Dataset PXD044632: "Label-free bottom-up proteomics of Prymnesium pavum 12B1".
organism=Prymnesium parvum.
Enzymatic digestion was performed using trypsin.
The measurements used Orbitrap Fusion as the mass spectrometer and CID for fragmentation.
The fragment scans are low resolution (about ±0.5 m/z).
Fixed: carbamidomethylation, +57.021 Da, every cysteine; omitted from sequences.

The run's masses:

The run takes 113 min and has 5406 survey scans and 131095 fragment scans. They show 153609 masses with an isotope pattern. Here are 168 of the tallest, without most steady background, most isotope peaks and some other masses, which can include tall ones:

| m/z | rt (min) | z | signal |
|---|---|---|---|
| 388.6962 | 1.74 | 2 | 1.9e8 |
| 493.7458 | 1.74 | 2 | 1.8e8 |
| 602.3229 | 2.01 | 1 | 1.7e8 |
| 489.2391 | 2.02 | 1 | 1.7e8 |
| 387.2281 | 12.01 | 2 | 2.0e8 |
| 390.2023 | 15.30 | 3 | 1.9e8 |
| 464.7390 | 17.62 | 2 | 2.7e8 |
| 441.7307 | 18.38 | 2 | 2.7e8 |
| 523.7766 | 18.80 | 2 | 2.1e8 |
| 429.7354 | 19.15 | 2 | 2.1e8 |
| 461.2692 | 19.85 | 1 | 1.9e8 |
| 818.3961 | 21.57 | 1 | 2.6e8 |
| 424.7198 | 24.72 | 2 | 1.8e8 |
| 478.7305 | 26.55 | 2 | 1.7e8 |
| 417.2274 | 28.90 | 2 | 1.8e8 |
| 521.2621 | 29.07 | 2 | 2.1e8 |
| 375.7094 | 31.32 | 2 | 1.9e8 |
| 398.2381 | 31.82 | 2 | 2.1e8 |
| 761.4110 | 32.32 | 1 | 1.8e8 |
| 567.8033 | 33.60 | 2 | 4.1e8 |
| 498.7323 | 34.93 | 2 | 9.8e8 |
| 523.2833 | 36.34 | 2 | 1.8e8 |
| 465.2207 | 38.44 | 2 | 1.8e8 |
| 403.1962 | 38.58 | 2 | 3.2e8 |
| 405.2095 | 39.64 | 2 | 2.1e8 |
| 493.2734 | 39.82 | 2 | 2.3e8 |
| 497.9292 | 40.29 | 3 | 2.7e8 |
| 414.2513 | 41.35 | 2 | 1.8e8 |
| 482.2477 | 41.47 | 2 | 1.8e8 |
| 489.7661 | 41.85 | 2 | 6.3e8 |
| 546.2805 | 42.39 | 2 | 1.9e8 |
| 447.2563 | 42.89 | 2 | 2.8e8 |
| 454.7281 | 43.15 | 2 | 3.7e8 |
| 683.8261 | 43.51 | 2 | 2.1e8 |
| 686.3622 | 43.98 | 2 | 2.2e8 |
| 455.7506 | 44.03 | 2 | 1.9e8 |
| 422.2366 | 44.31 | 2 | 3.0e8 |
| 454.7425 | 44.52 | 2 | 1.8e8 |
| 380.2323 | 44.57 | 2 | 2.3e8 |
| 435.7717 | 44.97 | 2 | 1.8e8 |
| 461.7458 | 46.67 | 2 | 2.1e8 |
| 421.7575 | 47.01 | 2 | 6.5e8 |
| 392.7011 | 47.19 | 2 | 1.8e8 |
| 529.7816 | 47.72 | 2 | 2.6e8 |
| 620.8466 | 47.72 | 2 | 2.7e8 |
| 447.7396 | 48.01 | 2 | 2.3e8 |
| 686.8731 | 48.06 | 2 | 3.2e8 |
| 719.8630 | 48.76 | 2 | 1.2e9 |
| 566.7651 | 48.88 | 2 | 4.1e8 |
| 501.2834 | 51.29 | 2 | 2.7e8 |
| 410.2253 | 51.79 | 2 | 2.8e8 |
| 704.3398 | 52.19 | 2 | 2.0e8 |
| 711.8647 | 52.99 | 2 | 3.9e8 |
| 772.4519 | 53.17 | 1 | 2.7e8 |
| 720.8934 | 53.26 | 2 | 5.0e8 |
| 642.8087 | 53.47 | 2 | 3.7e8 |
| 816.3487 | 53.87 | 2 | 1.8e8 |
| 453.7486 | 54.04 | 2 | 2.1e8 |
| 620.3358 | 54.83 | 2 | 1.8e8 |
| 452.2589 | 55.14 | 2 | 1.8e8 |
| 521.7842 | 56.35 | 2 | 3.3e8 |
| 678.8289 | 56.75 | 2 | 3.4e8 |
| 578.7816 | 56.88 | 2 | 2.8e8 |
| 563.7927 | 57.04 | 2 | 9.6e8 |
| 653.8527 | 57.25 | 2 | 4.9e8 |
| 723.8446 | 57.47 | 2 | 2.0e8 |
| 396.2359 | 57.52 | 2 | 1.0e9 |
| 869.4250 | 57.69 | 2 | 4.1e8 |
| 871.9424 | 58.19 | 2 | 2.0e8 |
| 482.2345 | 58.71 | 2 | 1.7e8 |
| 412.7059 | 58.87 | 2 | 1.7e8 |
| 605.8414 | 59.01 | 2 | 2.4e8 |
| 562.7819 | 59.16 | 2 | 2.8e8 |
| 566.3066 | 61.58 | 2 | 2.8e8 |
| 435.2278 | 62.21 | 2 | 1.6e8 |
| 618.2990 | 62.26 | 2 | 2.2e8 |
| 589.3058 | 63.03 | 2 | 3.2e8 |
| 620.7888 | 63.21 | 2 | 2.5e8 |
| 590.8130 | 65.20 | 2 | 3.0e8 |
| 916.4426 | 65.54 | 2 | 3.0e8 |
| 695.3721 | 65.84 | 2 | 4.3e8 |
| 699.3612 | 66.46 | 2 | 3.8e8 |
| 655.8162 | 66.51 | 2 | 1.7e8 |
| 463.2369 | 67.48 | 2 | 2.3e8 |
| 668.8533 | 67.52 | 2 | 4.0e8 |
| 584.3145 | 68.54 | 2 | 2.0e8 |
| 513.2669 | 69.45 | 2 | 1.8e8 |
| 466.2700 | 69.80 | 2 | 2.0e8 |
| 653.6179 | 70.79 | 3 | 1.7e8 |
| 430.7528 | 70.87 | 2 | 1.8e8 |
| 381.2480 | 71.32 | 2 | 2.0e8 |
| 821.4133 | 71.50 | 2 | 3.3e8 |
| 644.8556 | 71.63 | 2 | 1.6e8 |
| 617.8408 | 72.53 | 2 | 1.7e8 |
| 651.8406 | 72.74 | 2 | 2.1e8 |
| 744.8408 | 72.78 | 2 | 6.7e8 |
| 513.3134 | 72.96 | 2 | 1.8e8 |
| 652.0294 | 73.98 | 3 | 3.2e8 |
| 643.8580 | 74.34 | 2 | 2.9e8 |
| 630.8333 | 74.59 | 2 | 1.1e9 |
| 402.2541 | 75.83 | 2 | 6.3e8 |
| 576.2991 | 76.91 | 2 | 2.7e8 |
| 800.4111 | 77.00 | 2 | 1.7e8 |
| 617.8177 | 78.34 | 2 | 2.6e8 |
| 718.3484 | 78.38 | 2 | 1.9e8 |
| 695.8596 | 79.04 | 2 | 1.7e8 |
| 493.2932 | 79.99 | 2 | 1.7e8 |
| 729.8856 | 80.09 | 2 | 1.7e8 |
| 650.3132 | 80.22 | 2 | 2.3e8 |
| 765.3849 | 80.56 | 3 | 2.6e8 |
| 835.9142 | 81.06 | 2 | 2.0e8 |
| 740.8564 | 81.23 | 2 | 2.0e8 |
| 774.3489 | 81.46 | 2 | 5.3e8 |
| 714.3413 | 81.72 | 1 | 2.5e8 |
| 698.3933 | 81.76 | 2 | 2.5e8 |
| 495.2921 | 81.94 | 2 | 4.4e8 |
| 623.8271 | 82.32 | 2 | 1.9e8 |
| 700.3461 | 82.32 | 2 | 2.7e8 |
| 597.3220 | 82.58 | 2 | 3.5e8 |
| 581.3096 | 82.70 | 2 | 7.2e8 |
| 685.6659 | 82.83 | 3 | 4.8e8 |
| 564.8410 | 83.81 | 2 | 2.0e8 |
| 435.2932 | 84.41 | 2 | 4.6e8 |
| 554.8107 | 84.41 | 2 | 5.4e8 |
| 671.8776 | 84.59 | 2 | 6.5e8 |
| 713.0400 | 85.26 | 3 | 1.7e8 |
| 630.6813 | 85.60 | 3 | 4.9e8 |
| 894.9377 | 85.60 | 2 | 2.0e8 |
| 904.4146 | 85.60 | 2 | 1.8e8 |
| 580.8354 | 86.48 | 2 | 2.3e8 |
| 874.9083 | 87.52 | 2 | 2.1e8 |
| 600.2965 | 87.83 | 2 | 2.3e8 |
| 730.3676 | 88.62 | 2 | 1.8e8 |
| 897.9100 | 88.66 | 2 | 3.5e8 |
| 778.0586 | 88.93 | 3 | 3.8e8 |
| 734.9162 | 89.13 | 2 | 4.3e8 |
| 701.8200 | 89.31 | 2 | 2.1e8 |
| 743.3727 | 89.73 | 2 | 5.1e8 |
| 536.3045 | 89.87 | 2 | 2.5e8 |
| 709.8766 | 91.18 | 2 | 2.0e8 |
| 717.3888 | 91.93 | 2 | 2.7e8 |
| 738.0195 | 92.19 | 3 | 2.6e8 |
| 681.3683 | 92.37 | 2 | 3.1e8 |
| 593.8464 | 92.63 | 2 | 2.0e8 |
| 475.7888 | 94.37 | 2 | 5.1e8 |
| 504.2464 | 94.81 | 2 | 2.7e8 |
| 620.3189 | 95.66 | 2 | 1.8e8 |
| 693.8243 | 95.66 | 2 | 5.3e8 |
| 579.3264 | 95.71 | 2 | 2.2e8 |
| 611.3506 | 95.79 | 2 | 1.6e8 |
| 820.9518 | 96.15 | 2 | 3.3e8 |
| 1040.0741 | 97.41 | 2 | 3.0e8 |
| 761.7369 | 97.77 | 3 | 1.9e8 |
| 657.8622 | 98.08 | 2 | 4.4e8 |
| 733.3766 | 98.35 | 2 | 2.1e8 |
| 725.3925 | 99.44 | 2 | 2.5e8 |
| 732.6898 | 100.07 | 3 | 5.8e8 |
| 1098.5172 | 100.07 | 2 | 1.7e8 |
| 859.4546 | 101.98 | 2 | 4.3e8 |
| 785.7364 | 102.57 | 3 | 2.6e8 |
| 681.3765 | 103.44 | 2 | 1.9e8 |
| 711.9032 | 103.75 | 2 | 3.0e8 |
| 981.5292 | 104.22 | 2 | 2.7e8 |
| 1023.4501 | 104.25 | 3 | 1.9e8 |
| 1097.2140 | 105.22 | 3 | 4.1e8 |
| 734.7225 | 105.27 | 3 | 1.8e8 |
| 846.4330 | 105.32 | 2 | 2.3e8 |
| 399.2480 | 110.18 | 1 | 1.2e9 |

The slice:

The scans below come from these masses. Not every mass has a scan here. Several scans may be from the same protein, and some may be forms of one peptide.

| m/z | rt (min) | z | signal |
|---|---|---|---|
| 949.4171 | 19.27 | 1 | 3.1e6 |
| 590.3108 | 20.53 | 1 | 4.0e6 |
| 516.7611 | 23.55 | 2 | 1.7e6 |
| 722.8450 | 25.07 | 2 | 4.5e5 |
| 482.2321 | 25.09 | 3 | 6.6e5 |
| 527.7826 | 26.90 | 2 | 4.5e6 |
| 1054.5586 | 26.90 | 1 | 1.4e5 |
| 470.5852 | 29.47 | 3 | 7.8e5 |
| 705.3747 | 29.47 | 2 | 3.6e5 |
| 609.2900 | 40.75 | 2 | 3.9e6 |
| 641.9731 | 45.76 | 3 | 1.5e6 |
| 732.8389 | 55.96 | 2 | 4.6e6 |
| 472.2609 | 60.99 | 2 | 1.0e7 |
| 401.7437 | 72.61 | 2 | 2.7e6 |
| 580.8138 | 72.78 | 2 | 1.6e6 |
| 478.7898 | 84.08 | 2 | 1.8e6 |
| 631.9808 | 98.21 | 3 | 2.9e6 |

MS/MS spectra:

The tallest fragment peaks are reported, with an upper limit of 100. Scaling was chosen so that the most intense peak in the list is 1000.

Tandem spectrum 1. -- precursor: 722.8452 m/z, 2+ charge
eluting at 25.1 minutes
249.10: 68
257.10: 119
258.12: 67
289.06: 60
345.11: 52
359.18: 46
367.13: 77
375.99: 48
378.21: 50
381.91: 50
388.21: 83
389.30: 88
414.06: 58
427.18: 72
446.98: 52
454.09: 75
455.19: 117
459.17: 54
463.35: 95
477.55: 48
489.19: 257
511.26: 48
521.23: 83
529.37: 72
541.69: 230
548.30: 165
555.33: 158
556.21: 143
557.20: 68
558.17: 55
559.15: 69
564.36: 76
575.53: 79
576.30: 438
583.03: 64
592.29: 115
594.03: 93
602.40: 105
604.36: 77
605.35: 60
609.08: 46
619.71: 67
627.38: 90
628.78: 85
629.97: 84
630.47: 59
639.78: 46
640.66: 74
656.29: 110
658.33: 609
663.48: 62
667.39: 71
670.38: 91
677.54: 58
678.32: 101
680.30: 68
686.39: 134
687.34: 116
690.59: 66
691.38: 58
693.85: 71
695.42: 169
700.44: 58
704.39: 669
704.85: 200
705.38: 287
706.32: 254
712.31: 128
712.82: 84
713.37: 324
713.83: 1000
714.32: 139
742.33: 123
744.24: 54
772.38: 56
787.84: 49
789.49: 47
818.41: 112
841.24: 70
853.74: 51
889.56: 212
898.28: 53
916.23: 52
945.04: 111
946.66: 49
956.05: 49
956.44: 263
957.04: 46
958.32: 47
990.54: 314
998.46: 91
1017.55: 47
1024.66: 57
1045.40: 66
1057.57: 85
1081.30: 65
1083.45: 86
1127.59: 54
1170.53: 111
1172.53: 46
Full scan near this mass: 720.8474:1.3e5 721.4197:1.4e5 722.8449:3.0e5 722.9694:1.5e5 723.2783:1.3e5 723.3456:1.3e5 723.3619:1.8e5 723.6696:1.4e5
First choice: TSEHTADVDTLQK (prob. 99%)
From: PNO1 second type I KH domain-containing protein (AB1Y20_014083, A0AB34IFZ1)
Peak labels: 713.83 (p-H2O++); 990.54 (y9); 956.44 (b9); 489.19 (y4); 889.56 (y8); 556.21 (b5); 686.39 (y6-NH3); 742.33 (b7); 257.10 (y2-H2O); 455.19 (b4); 818.41 (y7); 1170.53 (b11); 627.38 (b6); 628.78 (y11++); 1057.57 (b10); 388.21 (y3); 604.36 (y5); 564.36 (y10++); 427.18 (a4); 557.20 (b5 13C); 1127.59 (y10)

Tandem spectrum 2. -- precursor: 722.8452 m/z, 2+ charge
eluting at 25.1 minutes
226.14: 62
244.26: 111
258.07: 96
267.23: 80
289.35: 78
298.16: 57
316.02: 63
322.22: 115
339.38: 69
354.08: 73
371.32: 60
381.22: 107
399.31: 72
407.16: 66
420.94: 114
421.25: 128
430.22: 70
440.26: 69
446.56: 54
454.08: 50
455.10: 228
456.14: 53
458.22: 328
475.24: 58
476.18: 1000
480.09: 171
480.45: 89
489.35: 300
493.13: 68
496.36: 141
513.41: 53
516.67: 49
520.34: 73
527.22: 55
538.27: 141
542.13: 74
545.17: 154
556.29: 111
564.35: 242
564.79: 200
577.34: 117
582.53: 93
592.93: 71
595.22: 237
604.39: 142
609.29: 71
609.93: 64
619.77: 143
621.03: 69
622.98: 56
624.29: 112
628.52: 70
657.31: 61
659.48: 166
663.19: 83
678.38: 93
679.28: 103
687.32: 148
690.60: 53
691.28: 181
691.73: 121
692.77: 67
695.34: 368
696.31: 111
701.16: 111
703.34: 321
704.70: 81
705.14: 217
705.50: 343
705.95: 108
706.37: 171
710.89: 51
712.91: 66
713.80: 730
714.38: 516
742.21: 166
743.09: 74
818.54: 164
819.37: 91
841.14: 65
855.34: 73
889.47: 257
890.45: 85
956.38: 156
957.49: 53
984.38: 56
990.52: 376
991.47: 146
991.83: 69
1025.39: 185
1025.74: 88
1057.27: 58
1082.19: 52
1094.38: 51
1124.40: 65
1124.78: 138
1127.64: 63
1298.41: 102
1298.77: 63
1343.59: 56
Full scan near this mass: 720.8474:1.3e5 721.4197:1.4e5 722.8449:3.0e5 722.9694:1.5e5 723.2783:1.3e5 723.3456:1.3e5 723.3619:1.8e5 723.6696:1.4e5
The same precursor as scan 1 and at about the same time. Shared peaks include that scan's b9, y4, y5, y7, y8, y9, y10 and y10++.
First choice: TSEHTADVDTLQK (prob. 99%)
From: PNO1 second type I KH domain-containing protein (AB1Y20_014083, A0AB34IFZ1)
Peak labels: 713.80 (p-H2O++); 990.52 (y9); 703.34 (y6); 489.35 (y4); 889.47 (y8); 564.35 (y10++); 455.10 (b4); 742.21 (b7); 818.54 (y7); 956.38 (b9); 991.47 (y9 13C); 604.39 (y5); 538.27 (b5-H2O); 421.25 (b8++); 556.29 (b5); 819.37 (y7 13C); 890.45 (y8 13C); 743.09 (b7 13C); 609.29 (b6-H2O); 1127.64 (y10); 371.32 (y3-NH3); 1343.59 (y12); 957.49 (b9 13C); 456.14 (b4 13C)

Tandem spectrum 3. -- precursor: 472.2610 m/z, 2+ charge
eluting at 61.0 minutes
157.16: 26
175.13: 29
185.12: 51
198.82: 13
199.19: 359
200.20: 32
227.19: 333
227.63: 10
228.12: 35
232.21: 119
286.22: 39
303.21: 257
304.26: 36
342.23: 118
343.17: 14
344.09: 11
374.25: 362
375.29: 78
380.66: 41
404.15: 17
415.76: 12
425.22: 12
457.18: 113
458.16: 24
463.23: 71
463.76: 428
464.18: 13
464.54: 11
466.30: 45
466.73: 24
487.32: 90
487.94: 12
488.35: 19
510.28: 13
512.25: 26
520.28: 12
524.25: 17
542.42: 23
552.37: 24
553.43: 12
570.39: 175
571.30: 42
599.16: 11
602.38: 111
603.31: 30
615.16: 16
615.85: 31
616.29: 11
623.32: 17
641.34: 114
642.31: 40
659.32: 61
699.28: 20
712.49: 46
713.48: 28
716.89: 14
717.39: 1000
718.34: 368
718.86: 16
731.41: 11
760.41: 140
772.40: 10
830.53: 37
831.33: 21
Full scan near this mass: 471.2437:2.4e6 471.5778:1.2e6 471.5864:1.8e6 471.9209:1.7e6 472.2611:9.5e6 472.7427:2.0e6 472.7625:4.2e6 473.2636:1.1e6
First choice: LLDDLAAGR (prob. 99%)
From: NADH dehydrogenase [ubiquinone] flavoprotein 2, mitochondrial (AB1Y20_020482, A0AB34JTT0)
Peak labels: 717.39 (y7); 463.76 (p-H2O++); 718.34 (y7 13C); 374.25 (y4); 199.19 (a2); 227.19 (b2); 303.21 (y3); 570.39 (b5); 232.21 (y2); 342.23 (b3); 641.34 (b6); 457.18 (b4); 602.38 (y6); 487.32 (y5); 375.29 (y4 13C); 712.49 (b7); 571.30 (b5 13C); 642.31 (b6 13C); 286.22 (y3-NH3); 830.53 (y8); 603.31 (y6 13C); 175.13 (y1); 713.48 (b7 13C); 157.16 (y1-H2O); 458.16 (b4 13C); 552.37 (b5-H2O); 542.42 (a5); 699.28 (y7-H2O); 553.43 (b5-H2O 13C)

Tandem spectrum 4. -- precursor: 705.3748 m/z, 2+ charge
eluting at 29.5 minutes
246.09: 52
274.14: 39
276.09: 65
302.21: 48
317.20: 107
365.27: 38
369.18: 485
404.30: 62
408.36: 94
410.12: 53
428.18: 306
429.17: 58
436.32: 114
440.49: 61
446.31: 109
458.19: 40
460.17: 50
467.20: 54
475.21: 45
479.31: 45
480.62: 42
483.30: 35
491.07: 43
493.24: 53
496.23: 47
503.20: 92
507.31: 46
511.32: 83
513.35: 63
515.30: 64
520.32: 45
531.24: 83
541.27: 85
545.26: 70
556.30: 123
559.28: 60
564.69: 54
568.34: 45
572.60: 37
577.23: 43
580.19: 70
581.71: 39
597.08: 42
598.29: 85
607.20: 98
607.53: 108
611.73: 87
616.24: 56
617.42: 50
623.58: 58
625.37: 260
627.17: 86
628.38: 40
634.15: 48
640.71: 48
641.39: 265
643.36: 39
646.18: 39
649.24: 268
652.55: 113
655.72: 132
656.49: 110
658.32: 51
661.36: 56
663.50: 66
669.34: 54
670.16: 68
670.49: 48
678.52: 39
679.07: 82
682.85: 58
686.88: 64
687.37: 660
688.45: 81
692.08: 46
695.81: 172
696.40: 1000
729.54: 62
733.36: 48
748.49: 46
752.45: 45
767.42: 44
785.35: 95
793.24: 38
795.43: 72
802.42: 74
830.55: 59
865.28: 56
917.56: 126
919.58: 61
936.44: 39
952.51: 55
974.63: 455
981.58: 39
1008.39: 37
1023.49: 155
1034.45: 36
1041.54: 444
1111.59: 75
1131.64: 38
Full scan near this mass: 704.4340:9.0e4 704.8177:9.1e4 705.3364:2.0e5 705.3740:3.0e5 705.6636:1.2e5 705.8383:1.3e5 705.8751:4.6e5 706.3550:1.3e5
First choice: VAQHGSTALVEAAR (prob. 99%)
From: Uncharacterized protein (AB1Y20_000204, A0AB34K5Q0)
Peak labels: 696.40 (p-H2O++); 974.63 (y10); 641.39 (y6-NH3); 917.56 (y9); 556.30 (y11++); 436.32 (b4); 446.31 (y4); 317.20 (y3); 408.36 (a4); 1111.59 (y11); 729.54 (y7); 830.55 (y8); 493.24 (b5); 475.21 (b5-H2O); 752.45 (b8)

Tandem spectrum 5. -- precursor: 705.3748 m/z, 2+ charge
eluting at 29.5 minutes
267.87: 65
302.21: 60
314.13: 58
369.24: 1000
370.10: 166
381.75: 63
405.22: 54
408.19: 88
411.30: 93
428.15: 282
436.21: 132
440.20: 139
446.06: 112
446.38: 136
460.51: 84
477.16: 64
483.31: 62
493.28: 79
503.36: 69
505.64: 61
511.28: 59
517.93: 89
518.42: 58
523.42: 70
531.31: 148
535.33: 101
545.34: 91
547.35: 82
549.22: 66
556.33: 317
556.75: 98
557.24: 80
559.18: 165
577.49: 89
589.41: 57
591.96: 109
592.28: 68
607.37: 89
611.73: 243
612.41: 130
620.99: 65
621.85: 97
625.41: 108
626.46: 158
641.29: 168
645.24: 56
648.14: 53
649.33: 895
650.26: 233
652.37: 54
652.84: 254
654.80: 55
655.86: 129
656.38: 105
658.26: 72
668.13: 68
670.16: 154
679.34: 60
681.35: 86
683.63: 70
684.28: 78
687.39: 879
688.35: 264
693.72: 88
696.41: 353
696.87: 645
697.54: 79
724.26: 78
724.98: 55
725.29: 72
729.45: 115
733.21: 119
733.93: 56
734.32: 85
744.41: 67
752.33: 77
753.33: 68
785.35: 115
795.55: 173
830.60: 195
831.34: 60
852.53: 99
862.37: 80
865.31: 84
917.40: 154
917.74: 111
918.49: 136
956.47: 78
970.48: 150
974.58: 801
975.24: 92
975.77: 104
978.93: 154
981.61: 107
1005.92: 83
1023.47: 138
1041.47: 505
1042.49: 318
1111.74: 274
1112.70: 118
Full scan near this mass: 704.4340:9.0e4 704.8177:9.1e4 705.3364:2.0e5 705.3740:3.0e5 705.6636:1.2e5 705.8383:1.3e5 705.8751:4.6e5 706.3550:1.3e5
Same precursor as scan 4 and at about the same time. Recurring here: scan 4's b8, y4, y7, y8, y9, y10, y11 and y11++.
First choice: VAQHGSTALVEAAR (prob. 99%)
From: Uncharacterized protein (AB1Y20_000204, A0AB34K5Q0)
Peak labels: 974.58 (y10); 696.87 (p-H2O++); 556.33 (y11++); 1111.74 (y11); 830.60 (y8); 917.40 (y9); 446.38 (y4); 436.21 (b4); 1112.70 (y11 13C); 729.45 (y7); 545.34 (y5); 681.35 (b7); 493.28 (b5); 752.33 (b8)

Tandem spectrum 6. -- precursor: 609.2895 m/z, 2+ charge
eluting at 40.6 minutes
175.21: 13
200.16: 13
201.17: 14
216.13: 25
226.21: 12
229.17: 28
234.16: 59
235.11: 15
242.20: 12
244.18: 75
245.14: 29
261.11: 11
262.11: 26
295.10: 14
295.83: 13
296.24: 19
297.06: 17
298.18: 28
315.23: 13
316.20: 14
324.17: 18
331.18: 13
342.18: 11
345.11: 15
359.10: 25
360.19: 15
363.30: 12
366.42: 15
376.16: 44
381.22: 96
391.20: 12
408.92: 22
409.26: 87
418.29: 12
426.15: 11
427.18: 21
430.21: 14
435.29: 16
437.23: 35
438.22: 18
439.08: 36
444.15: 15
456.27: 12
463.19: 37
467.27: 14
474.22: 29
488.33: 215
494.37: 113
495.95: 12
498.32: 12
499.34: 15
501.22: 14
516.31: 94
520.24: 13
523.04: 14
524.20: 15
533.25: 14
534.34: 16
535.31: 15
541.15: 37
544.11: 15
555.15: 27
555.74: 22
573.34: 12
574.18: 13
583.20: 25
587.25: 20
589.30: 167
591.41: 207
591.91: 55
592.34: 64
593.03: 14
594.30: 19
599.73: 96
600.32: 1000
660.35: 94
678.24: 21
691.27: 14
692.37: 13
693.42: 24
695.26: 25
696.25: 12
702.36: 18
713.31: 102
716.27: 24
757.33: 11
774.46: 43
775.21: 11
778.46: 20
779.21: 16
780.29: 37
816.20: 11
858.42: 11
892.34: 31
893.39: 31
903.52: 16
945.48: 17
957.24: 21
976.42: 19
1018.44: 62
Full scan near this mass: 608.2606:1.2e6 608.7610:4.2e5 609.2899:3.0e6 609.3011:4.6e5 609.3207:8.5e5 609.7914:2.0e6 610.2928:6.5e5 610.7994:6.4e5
First choice: QADENATPFPK (prob. 99%)
From: NADH dehydrogenase [ubiquinone] flavoprotein 2, mitochondrial (AB1Y20_020482, A0AB34JTT0)
Peak labels: 600.32 (p-H2O++); 488.33 (y4); 589.30 (y5); 713.31 (b7-NH3); 660.35 (y6); 244.18 (y2); 1018.44 (y9); 774.46 (y7); 541.15 (b5-NH3); 298.18 (b3-NH3); 427.18 (b4-NH3)

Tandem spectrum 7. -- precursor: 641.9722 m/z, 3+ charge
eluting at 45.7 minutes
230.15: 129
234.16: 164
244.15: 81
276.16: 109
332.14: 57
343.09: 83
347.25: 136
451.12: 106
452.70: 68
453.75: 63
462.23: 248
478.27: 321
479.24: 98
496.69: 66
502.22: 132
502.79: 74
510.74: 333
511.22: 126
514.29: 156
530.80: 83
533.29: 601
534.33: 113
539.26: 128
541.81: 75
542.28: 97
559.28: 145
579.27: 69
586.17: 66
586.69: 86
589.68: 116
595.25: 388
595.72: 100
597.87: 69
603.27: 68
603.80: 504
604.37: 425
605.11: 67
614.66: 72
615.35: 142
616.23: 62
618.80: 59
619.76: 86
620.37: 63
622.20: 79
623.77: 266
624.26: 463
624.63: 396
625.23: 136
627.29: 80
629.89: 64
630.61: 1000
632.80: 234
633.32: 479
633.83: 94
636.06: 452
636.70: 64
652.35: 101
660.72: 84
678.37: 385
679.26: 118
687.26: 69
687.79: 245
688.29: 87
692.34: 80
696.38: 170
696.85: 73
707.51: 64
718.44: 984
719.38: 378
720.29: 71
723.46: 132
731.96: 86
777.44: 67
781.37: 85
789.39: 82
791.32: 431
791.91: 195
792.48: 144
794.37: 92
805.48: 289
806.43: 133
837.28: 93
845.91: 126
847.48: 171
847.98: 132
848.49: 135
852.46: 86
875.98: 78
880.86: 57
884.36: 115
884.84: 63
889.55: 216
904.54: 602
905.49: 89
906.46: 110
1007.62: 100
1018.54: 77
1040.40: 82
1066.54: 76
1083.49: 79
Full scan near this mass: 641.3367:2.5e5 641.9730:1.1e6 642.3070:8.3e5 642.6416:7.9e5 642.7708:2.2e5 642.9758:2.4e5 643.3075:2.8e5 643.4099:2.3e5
First choice: GVDVHAVNNNGENAADLSK (prob. 99%)
From: Uncharacterized protein (AB1Y20_000204, A0AB34K5Q0)
Peak labels: 718.44 (y7); 904.54 (y9); 533.29 (y5); 603.80 (b12++); 624.26 (y12++); 636.06 (p-H2O+++); 604.37 (y6); 678.37 (b7); 719.38 (y7 13C); 510.74 (b10++); 462.23 (y4); 889.55 (b18++); 847.48 (y8); 696.38 (b14++); 234.16 (y2); 347.25 (y3); 539.26 (b11++); 845.91 (b17++); 679.26 (b7 13C); 884.36 (y17++); 534.33 (y5 13C); 906.46 (b9); 905.49 (y9 13C); 731.96 (b15++); 789.39 (b16++); 244.15 (a3); 1018.54 (y10); 579.27 (b6); 452.70 (y9++); 777.44 (y15++)

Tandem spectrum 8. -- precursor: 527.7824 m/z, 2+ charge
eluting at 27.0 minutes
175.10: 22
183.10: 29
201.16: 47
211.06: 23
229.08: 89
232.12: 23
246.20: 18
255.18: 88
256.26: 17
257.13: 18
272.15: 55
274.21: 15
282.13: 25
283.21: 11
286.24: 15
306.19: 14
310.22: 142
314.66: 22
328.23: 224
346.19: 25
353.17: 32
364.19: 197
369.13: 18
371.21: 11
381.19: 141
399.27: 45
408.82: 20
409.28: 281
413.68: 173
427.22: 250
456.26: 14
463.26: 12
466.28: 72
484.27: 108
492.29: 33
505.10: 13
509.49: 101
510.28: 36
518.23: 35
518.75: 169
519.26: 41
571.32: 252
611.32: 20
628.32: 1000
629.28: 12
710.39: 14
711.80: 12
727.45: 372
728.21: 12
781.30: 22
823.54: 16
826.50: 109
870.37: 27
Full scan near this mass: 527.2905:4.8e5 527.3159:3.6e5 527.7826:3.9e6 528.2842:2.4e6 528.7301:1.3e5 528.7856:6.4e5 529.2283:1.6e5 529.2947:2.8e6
First choice: EVVVGPQNGR (prob. 99%)
From: NADH dehydrogenase [ubiquinone] flavoprotein 2, mitochondrial (AB1Y20_020482, A0AB34JTT0)
Peak labels: 628.32 (y6); 727.45 (y7); 409.28 (b4-H2O); 571.32 (y5); 427.22 (b4); 328.23 (b3); 364.19 (y7++); 413.68 (y8++); 518.75 (p-H2O++); 310.22 (b3-H2O); 826.50 (y8); 484.27 (b5); 229.08 (b2); 466.28 (b5-H2O); 201.16 (a2); 399.27 (a4); 346.19 (y3); 232.12 (y2); 211.06 (b2-H2O); 175.10 (y1); 314.66 (y6++); 629.28 (y6 13C)

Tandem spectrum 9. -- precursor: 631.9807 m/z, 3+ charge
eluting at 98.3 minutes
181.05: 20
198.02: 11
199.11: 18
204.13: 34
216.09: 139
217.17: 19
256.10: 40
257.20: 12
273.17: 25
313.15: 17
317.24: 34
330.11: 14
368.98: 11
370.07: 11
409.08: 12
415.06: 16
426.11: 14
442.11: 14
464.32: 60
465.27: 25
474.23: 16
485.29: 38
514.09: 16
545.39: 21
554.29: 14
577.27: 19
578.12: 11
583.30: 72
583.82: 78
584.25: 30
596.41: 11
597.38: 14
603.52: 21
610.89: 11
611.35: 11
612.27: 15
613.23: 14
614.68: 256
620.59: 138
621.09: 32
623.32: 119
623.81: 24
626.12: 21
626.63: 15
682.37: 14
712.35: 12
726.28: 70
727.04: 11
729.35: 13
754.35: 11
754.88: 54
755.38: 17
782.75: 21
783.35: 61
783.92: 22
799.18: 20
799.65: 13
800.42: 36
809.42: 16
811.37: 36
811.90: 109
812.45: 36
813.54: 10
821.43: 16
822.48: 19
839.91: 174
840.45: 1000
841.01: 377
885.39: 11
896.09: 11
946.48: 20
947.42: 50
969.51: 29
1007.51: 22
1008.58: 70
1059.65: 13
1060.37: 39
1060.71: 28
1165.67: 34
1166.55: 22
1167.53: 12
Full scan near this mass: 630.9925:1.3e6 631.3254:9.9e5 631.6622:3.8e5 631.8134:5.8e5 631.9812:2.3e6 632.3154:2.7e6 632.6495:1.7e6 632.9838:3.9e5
First choice: SQGGGGWVPLAAMHAIADR (prob. 99%)
From: NADH dehydrogenase [ubiquinone] flavoprotein 2, mitochondrial (AB1Y20_020482, A0AB34JTT0)
Peak labels: 839.91 (y17++); 216.09 (b2); 811.90 (y16++); 583.30 (y11++); 256.10 (b3-NH3); 1165.67 (y11); 1166.55 (y11 13C); 626.12 (p-H2O+++); 545.39 (y5)

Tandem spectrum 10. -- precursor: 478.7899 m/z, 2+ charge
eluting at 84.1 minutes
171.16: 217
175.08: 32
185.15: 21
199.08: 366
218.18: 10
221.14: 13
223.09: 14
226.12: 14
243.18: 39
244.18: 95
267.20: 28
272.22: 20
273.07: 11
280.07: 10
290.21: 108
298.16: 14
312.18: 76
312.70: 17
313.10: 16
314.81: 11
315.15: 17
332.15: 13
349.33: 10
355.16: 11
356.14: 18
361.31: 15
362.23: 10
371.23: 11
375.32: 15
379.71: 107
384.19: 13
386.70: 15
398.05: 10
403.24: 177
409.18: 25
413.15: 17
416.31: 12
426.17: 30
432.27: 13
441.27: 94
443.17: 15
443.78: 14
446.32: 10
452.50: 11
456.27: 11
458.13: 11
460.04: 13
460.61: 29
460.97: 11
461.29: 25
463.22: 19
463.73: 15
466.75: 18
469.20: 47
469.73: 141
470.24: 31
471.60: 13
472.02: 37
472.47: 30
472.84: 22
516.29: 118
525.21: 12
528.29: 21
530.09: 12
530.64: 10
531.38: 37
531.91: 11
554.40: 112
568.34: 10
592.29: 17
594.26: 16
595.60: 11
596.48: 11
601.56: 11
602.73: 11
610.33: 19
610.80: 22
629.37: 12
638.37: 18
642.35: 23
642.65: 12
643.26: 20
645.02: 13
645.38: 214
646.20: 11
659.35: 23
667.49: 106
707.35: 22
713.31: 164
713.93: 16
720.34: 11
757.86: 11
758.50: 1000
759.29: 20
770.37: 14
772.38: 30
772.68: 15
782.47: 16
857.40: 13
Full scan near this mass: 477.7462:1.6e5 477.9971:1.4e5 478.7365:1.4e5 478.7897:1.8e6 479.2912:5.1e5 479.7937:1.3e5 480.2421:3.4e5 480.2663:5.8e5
First choice: VVLELLDR (prob. 99%)
From: Uncharacterized protein (AB1Y20_000204, A0AB34K5Q0)
Peak labels: 758.50 (y6); 199.08 (b2); 171.16 (a2); 645.38 (y5); 403.24 (y3); 469.73 (p-H2O++); 516.29 (y4); 554.40 (b5); 290.21 (y2); 379.71 (y6++); 667.49 (b6); 441.27 (b4); 312.18 (b3); 175.08 (y1); 646.20 (y5 13C)

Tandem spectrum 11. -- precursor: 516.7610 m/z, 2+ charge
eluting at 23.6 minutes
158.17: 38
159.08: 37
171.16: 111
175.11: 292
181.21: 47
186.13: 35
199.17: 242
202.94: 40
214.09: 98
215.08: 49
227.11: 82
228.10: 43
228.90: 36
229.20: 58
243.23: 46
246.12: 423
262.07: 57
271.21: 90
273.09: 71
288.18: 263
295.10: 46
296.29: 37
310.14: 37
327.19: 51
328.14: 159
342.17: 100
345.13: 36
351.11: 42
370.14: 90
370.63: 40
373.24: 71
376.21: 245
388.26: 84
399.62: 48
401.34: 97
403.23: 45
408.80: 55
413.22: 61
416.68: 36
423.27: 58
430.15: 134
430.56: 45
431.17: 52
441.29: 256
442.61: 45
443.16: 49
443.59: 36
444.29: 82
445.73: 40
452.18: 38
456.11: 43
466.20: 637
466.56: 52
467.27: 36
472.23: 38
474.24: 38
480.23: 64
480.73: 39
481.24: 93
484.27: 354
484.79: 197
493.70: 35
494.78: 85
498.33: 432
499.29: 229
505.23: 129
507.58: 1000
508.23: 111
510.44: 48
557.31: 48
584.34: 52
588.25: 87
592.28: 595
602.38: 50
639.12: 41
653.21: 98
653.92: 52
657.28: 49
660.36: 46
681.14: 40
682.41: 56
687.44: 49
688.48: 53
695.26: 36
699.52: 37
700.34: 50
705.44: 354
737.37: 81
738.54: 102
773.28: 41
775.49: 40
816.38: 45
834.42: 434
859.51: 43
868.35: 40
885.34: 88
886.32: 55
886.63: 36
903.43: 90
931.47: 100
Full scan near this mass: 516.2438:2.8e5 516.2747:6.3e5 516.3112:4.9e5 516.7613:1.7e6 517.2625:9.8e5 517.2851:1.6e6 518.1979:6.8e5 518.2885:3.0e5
First choice: TPELSETQK (prob. 99%)
From: Myb-like domain-containing protein (AB1Y20_009535, A0AB34K6S5)
Peak labels: 507.58 (p-H2O++); 466.20 (y8++); 592.28 (y5); 834.42 (y7); 705.44 (y6); 441.29 (b4); 376.21 (y3); 199.17 (b2); 328.14 (b3); 505.23 (y4); 171.16 (a2); 931.47 (y8); 423.27 (b4-H2O); 687.44 (y6-H2O); 657.28 (b6); 816.38 (y7-H2O); 868.35 (b8-H2O); 310.14 (b3-H2O)

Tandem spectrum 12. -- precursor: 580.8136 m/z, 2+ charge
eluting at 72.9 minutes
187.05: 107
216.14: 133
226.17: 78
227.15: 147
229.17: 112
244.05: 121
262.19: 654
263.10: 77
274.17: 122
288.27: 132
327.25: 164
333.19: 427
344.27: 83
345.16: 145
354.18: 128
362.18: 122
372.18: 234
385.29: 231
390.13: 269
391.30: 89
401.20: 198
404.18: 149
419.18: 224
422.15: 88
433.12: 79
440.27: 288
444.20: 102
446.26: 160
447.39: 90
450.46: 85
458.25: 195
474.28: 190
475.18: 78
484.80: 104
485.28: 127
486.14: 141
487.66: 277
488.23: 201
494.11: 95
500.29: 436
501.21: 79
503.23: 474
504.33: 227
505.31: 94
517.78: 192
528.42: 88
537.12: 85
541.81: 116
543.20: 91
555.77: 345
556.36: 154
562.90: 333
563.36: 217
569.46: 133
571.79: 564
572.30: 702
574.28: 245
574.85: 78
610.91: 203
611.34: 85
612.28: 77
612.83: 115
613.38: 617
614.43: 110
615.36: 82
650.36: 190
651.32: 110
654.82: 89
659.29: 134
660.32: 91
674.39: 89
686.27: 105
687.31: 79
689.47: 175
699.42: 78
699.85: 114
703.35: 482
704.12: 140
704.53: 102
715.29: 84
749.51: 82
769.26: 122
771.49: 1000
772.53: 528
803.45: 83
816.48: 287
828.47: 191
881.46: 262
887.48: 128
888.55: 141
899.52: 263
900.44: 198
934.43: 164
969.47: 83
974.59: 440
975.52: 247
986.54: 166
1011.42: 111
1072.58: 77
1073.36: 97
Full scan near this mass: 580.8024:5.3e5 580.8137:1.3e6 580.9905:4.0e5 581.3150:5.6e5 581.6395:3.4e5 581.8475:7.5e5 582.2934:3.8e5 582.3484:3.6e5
First choice: SVSALEQLASR (prob. 99%)
From: Uncharacterized protein (AB1Y20_000204, A0AB34K5Q0)
Peak labels: 572.30 (p-H2O++); 262.19 (y2); 703.35 (y6); 974.59 (y9); 333.19 (y3); 440.27 (b5-H2O); 816.48 (y7); 899.52 (b9); 881.46 (b9-H2O); 975.52 (y9 13C); 574.28 (y5); 458.25 (b5); 828.47 (b8); 986.54 (b10); 327.25 (b4-H2O); 446.26 (y4); 556.36 (y5-H2O); 345.16 (b4); 887.48 (y8); 274.17 (b3); 187.05 (b2); 715.29 (b7); 969.47 (b10-NH3)

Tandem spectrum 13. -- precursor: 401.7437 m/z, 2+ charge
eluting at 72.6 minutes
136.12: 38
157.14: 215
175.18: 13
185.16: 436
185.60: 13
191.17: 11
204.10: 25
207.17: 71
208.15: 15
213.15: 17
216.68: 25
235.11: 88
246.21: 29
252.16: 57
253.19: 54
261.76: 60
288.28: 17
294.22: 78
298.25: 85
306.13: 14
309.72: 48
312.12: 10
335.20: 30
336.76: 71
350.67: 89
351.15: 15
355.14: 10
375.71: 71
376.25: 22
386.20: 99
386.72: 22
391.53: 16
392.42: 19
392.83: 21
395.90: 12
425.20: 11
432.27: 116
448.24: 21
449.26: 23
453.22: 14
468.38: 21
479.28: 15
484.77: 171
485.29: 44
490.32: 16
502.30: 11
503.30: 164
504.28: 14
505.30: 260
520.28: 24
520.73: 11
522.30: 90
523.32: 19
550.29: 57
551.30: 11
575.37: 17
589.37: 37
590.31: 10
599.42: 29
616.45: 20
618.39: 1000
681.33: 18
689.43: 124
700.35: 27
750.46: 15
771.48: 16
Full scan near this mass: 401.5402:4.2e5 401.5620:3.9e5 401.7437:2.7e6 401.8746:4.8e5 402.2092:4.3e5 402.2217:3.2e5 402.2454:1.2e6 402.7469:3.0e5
First choice: LALGLMGK (prob. 99%)
From: GST N-terminal domain-containing protein (AB1Y20_001220, A0AB34K7J5)
Peak labels: 618.39 (y6); 185.16 (b2); 505.30 (y5); 157.14 (a2); 689.43 (y7); 298.25 (b3); 309.72 (y6++); 335.20 (y3); 599.42 (b6); 204.10 (y2); 448.24 (y4); 392.83 (p-H2O++); 468.38 (b5)

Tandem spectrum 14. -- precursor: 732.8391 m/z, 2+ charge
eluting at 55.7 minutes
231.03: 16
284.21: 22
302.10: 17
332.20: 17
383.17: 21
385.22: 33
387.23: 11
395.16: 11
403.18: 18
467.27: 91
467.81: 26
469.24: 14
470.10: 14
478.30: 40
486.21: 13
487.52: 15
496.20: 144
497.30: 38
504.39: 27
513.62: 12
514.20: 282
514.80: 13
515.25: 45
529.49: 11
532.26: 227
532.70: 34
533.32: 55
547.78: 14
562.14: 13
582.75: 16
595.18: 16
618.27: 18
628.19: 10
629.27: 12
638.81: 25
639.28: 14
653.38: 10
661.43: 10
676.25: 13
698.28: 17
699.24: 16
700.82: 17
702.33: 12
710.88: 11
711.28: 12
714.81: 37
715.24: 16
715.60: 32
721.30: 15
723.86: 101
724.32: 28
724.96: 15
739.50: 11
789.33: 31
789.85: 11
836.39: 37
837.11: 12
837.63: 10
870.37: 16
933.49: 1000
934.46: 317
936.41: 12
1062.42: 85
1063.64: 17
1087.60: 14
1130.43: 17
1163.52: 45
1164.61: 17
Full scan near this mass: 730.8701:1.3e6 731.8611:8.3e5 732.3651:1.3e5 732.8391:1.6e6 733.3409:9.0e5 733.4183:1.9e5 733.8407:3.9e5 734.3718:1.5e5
First choice: TSLTEPPSGPYCR (prob. 99%)
From: NADH dehydrogenase [ubiquinone] flavoprotein 2, mitochondrial (AB1Y20_020482, A0AB34JTT0)
Peak labels: 933.49 (y8); 934.46 (y8 13C); 514.20 (b5-H2O); 532.26 (b5); 723.86 (p-H2O++); 467.27 (y8++); 1062.42 (y9); 1163.52 (y10); 836.39 (y7); 385.22 (b4-H2O); 504.39 (a5); 638.81 (y11++); 284.21 (b3-H2O); 1164.61 (y10 13C)

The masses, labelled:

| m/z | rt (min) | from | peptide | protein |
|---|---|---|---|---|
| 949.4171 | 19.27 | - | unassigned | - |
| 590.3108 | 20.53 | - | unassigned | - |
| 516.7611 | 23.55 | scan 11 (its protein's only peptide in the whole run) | TPELSETQK | Myb-like domain-containing protein (A0AB34K6S5) (rests on one peptide) |
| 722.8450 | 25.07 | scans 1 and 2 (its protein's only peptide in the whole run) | TSEHTADVDTLQK | PNO1 second type I KH domain-containing protein (A0AB34IFZ1) (rests on one peptide) |
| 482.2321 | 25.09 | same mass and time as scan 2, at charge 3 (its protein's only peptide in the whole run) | TSEHTADVDTLQK | PNO1 second type I KH domain-containing protein (A0AB34IFZ1) (rests on one peptide) |
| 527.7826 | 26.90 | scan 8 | EVVVGPQNGR | NADH dehydrogenase [ubiquinone] flavoprotein 2, mitochondrial (A0AB34JTT0) |
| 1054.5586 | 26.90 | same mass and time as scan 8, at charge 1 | EVVVGPQNGR | NADH dehydrogenase [ubiquinone] flavoprotein 2, mitochondrial (A0AB34JTT0) |
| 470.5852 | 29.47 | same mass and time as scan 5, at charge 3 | VAQHGSTALVEAAR | Uncharacterized protein (A0AB34K5Q0) |
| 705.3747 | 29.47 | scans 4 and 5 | VAQHGSTALVEAAR | Uncharacterized protein (A0AB34K5Q0) |
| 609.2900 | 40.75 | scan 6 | QADENATPFPK | NADH dehydrogenase [ubiquinone] flavoprotein 2, mitochondrial (A0AB34JTT0) |
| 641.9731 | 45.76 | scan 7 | GVDVHAVNNNGENAADLSK | Uncharacterized protein (A0AB34K5Q0) |
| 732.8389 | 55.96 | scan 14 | TSLTEPPSGPYCR | NADH dehydrogenase [ubiquinone] flavoprotein 2, mitochondrial (A0AB34JTT0) |
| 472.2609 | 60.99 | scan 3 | LLDDLAAGR | NADH dehydrogenase [ubiquinone] flavoprotein 2, mitochondrial (A0AB34JTT0) |
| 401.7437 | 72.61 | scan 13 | LALGLMGK | GST N-terminal domain-containing protein (A0AB34K7J5) |
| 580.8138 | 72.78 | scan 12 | SVSALEQLASR | Uncharacterized protein (A0AB34K5Q0) |
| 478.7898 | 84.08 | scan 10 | VVLELLDR | Uncharacterized protein (A0AB34K5Q0) |
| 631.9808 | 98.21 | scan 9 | SQGGGGWVPLAAMHAIADR | NADH dehydrogenase [ubiquinone] flavoprotein 2, mitochondrial (A0AB34JTT0) |

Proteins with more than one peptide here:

- Scans 3, 6, 8, 9 and 14: 5 peptides of NADH dehydrogenase [ubiquinone] flavoprotein 2, mitochondrial (AB1Y20_020482, A0AB34JTT0). These scans cover residues 103-132, 232-250 and 260-272 of its 280 residues.
- Scans 4, 5, 7, 10 and 12: 4 peptides of Uncharacterized protein (AB1Y20_000204, A0AB34K5Q0). These scans cover residues 169-179, 284-297, 471-478 and 512-530 of its 585 residues.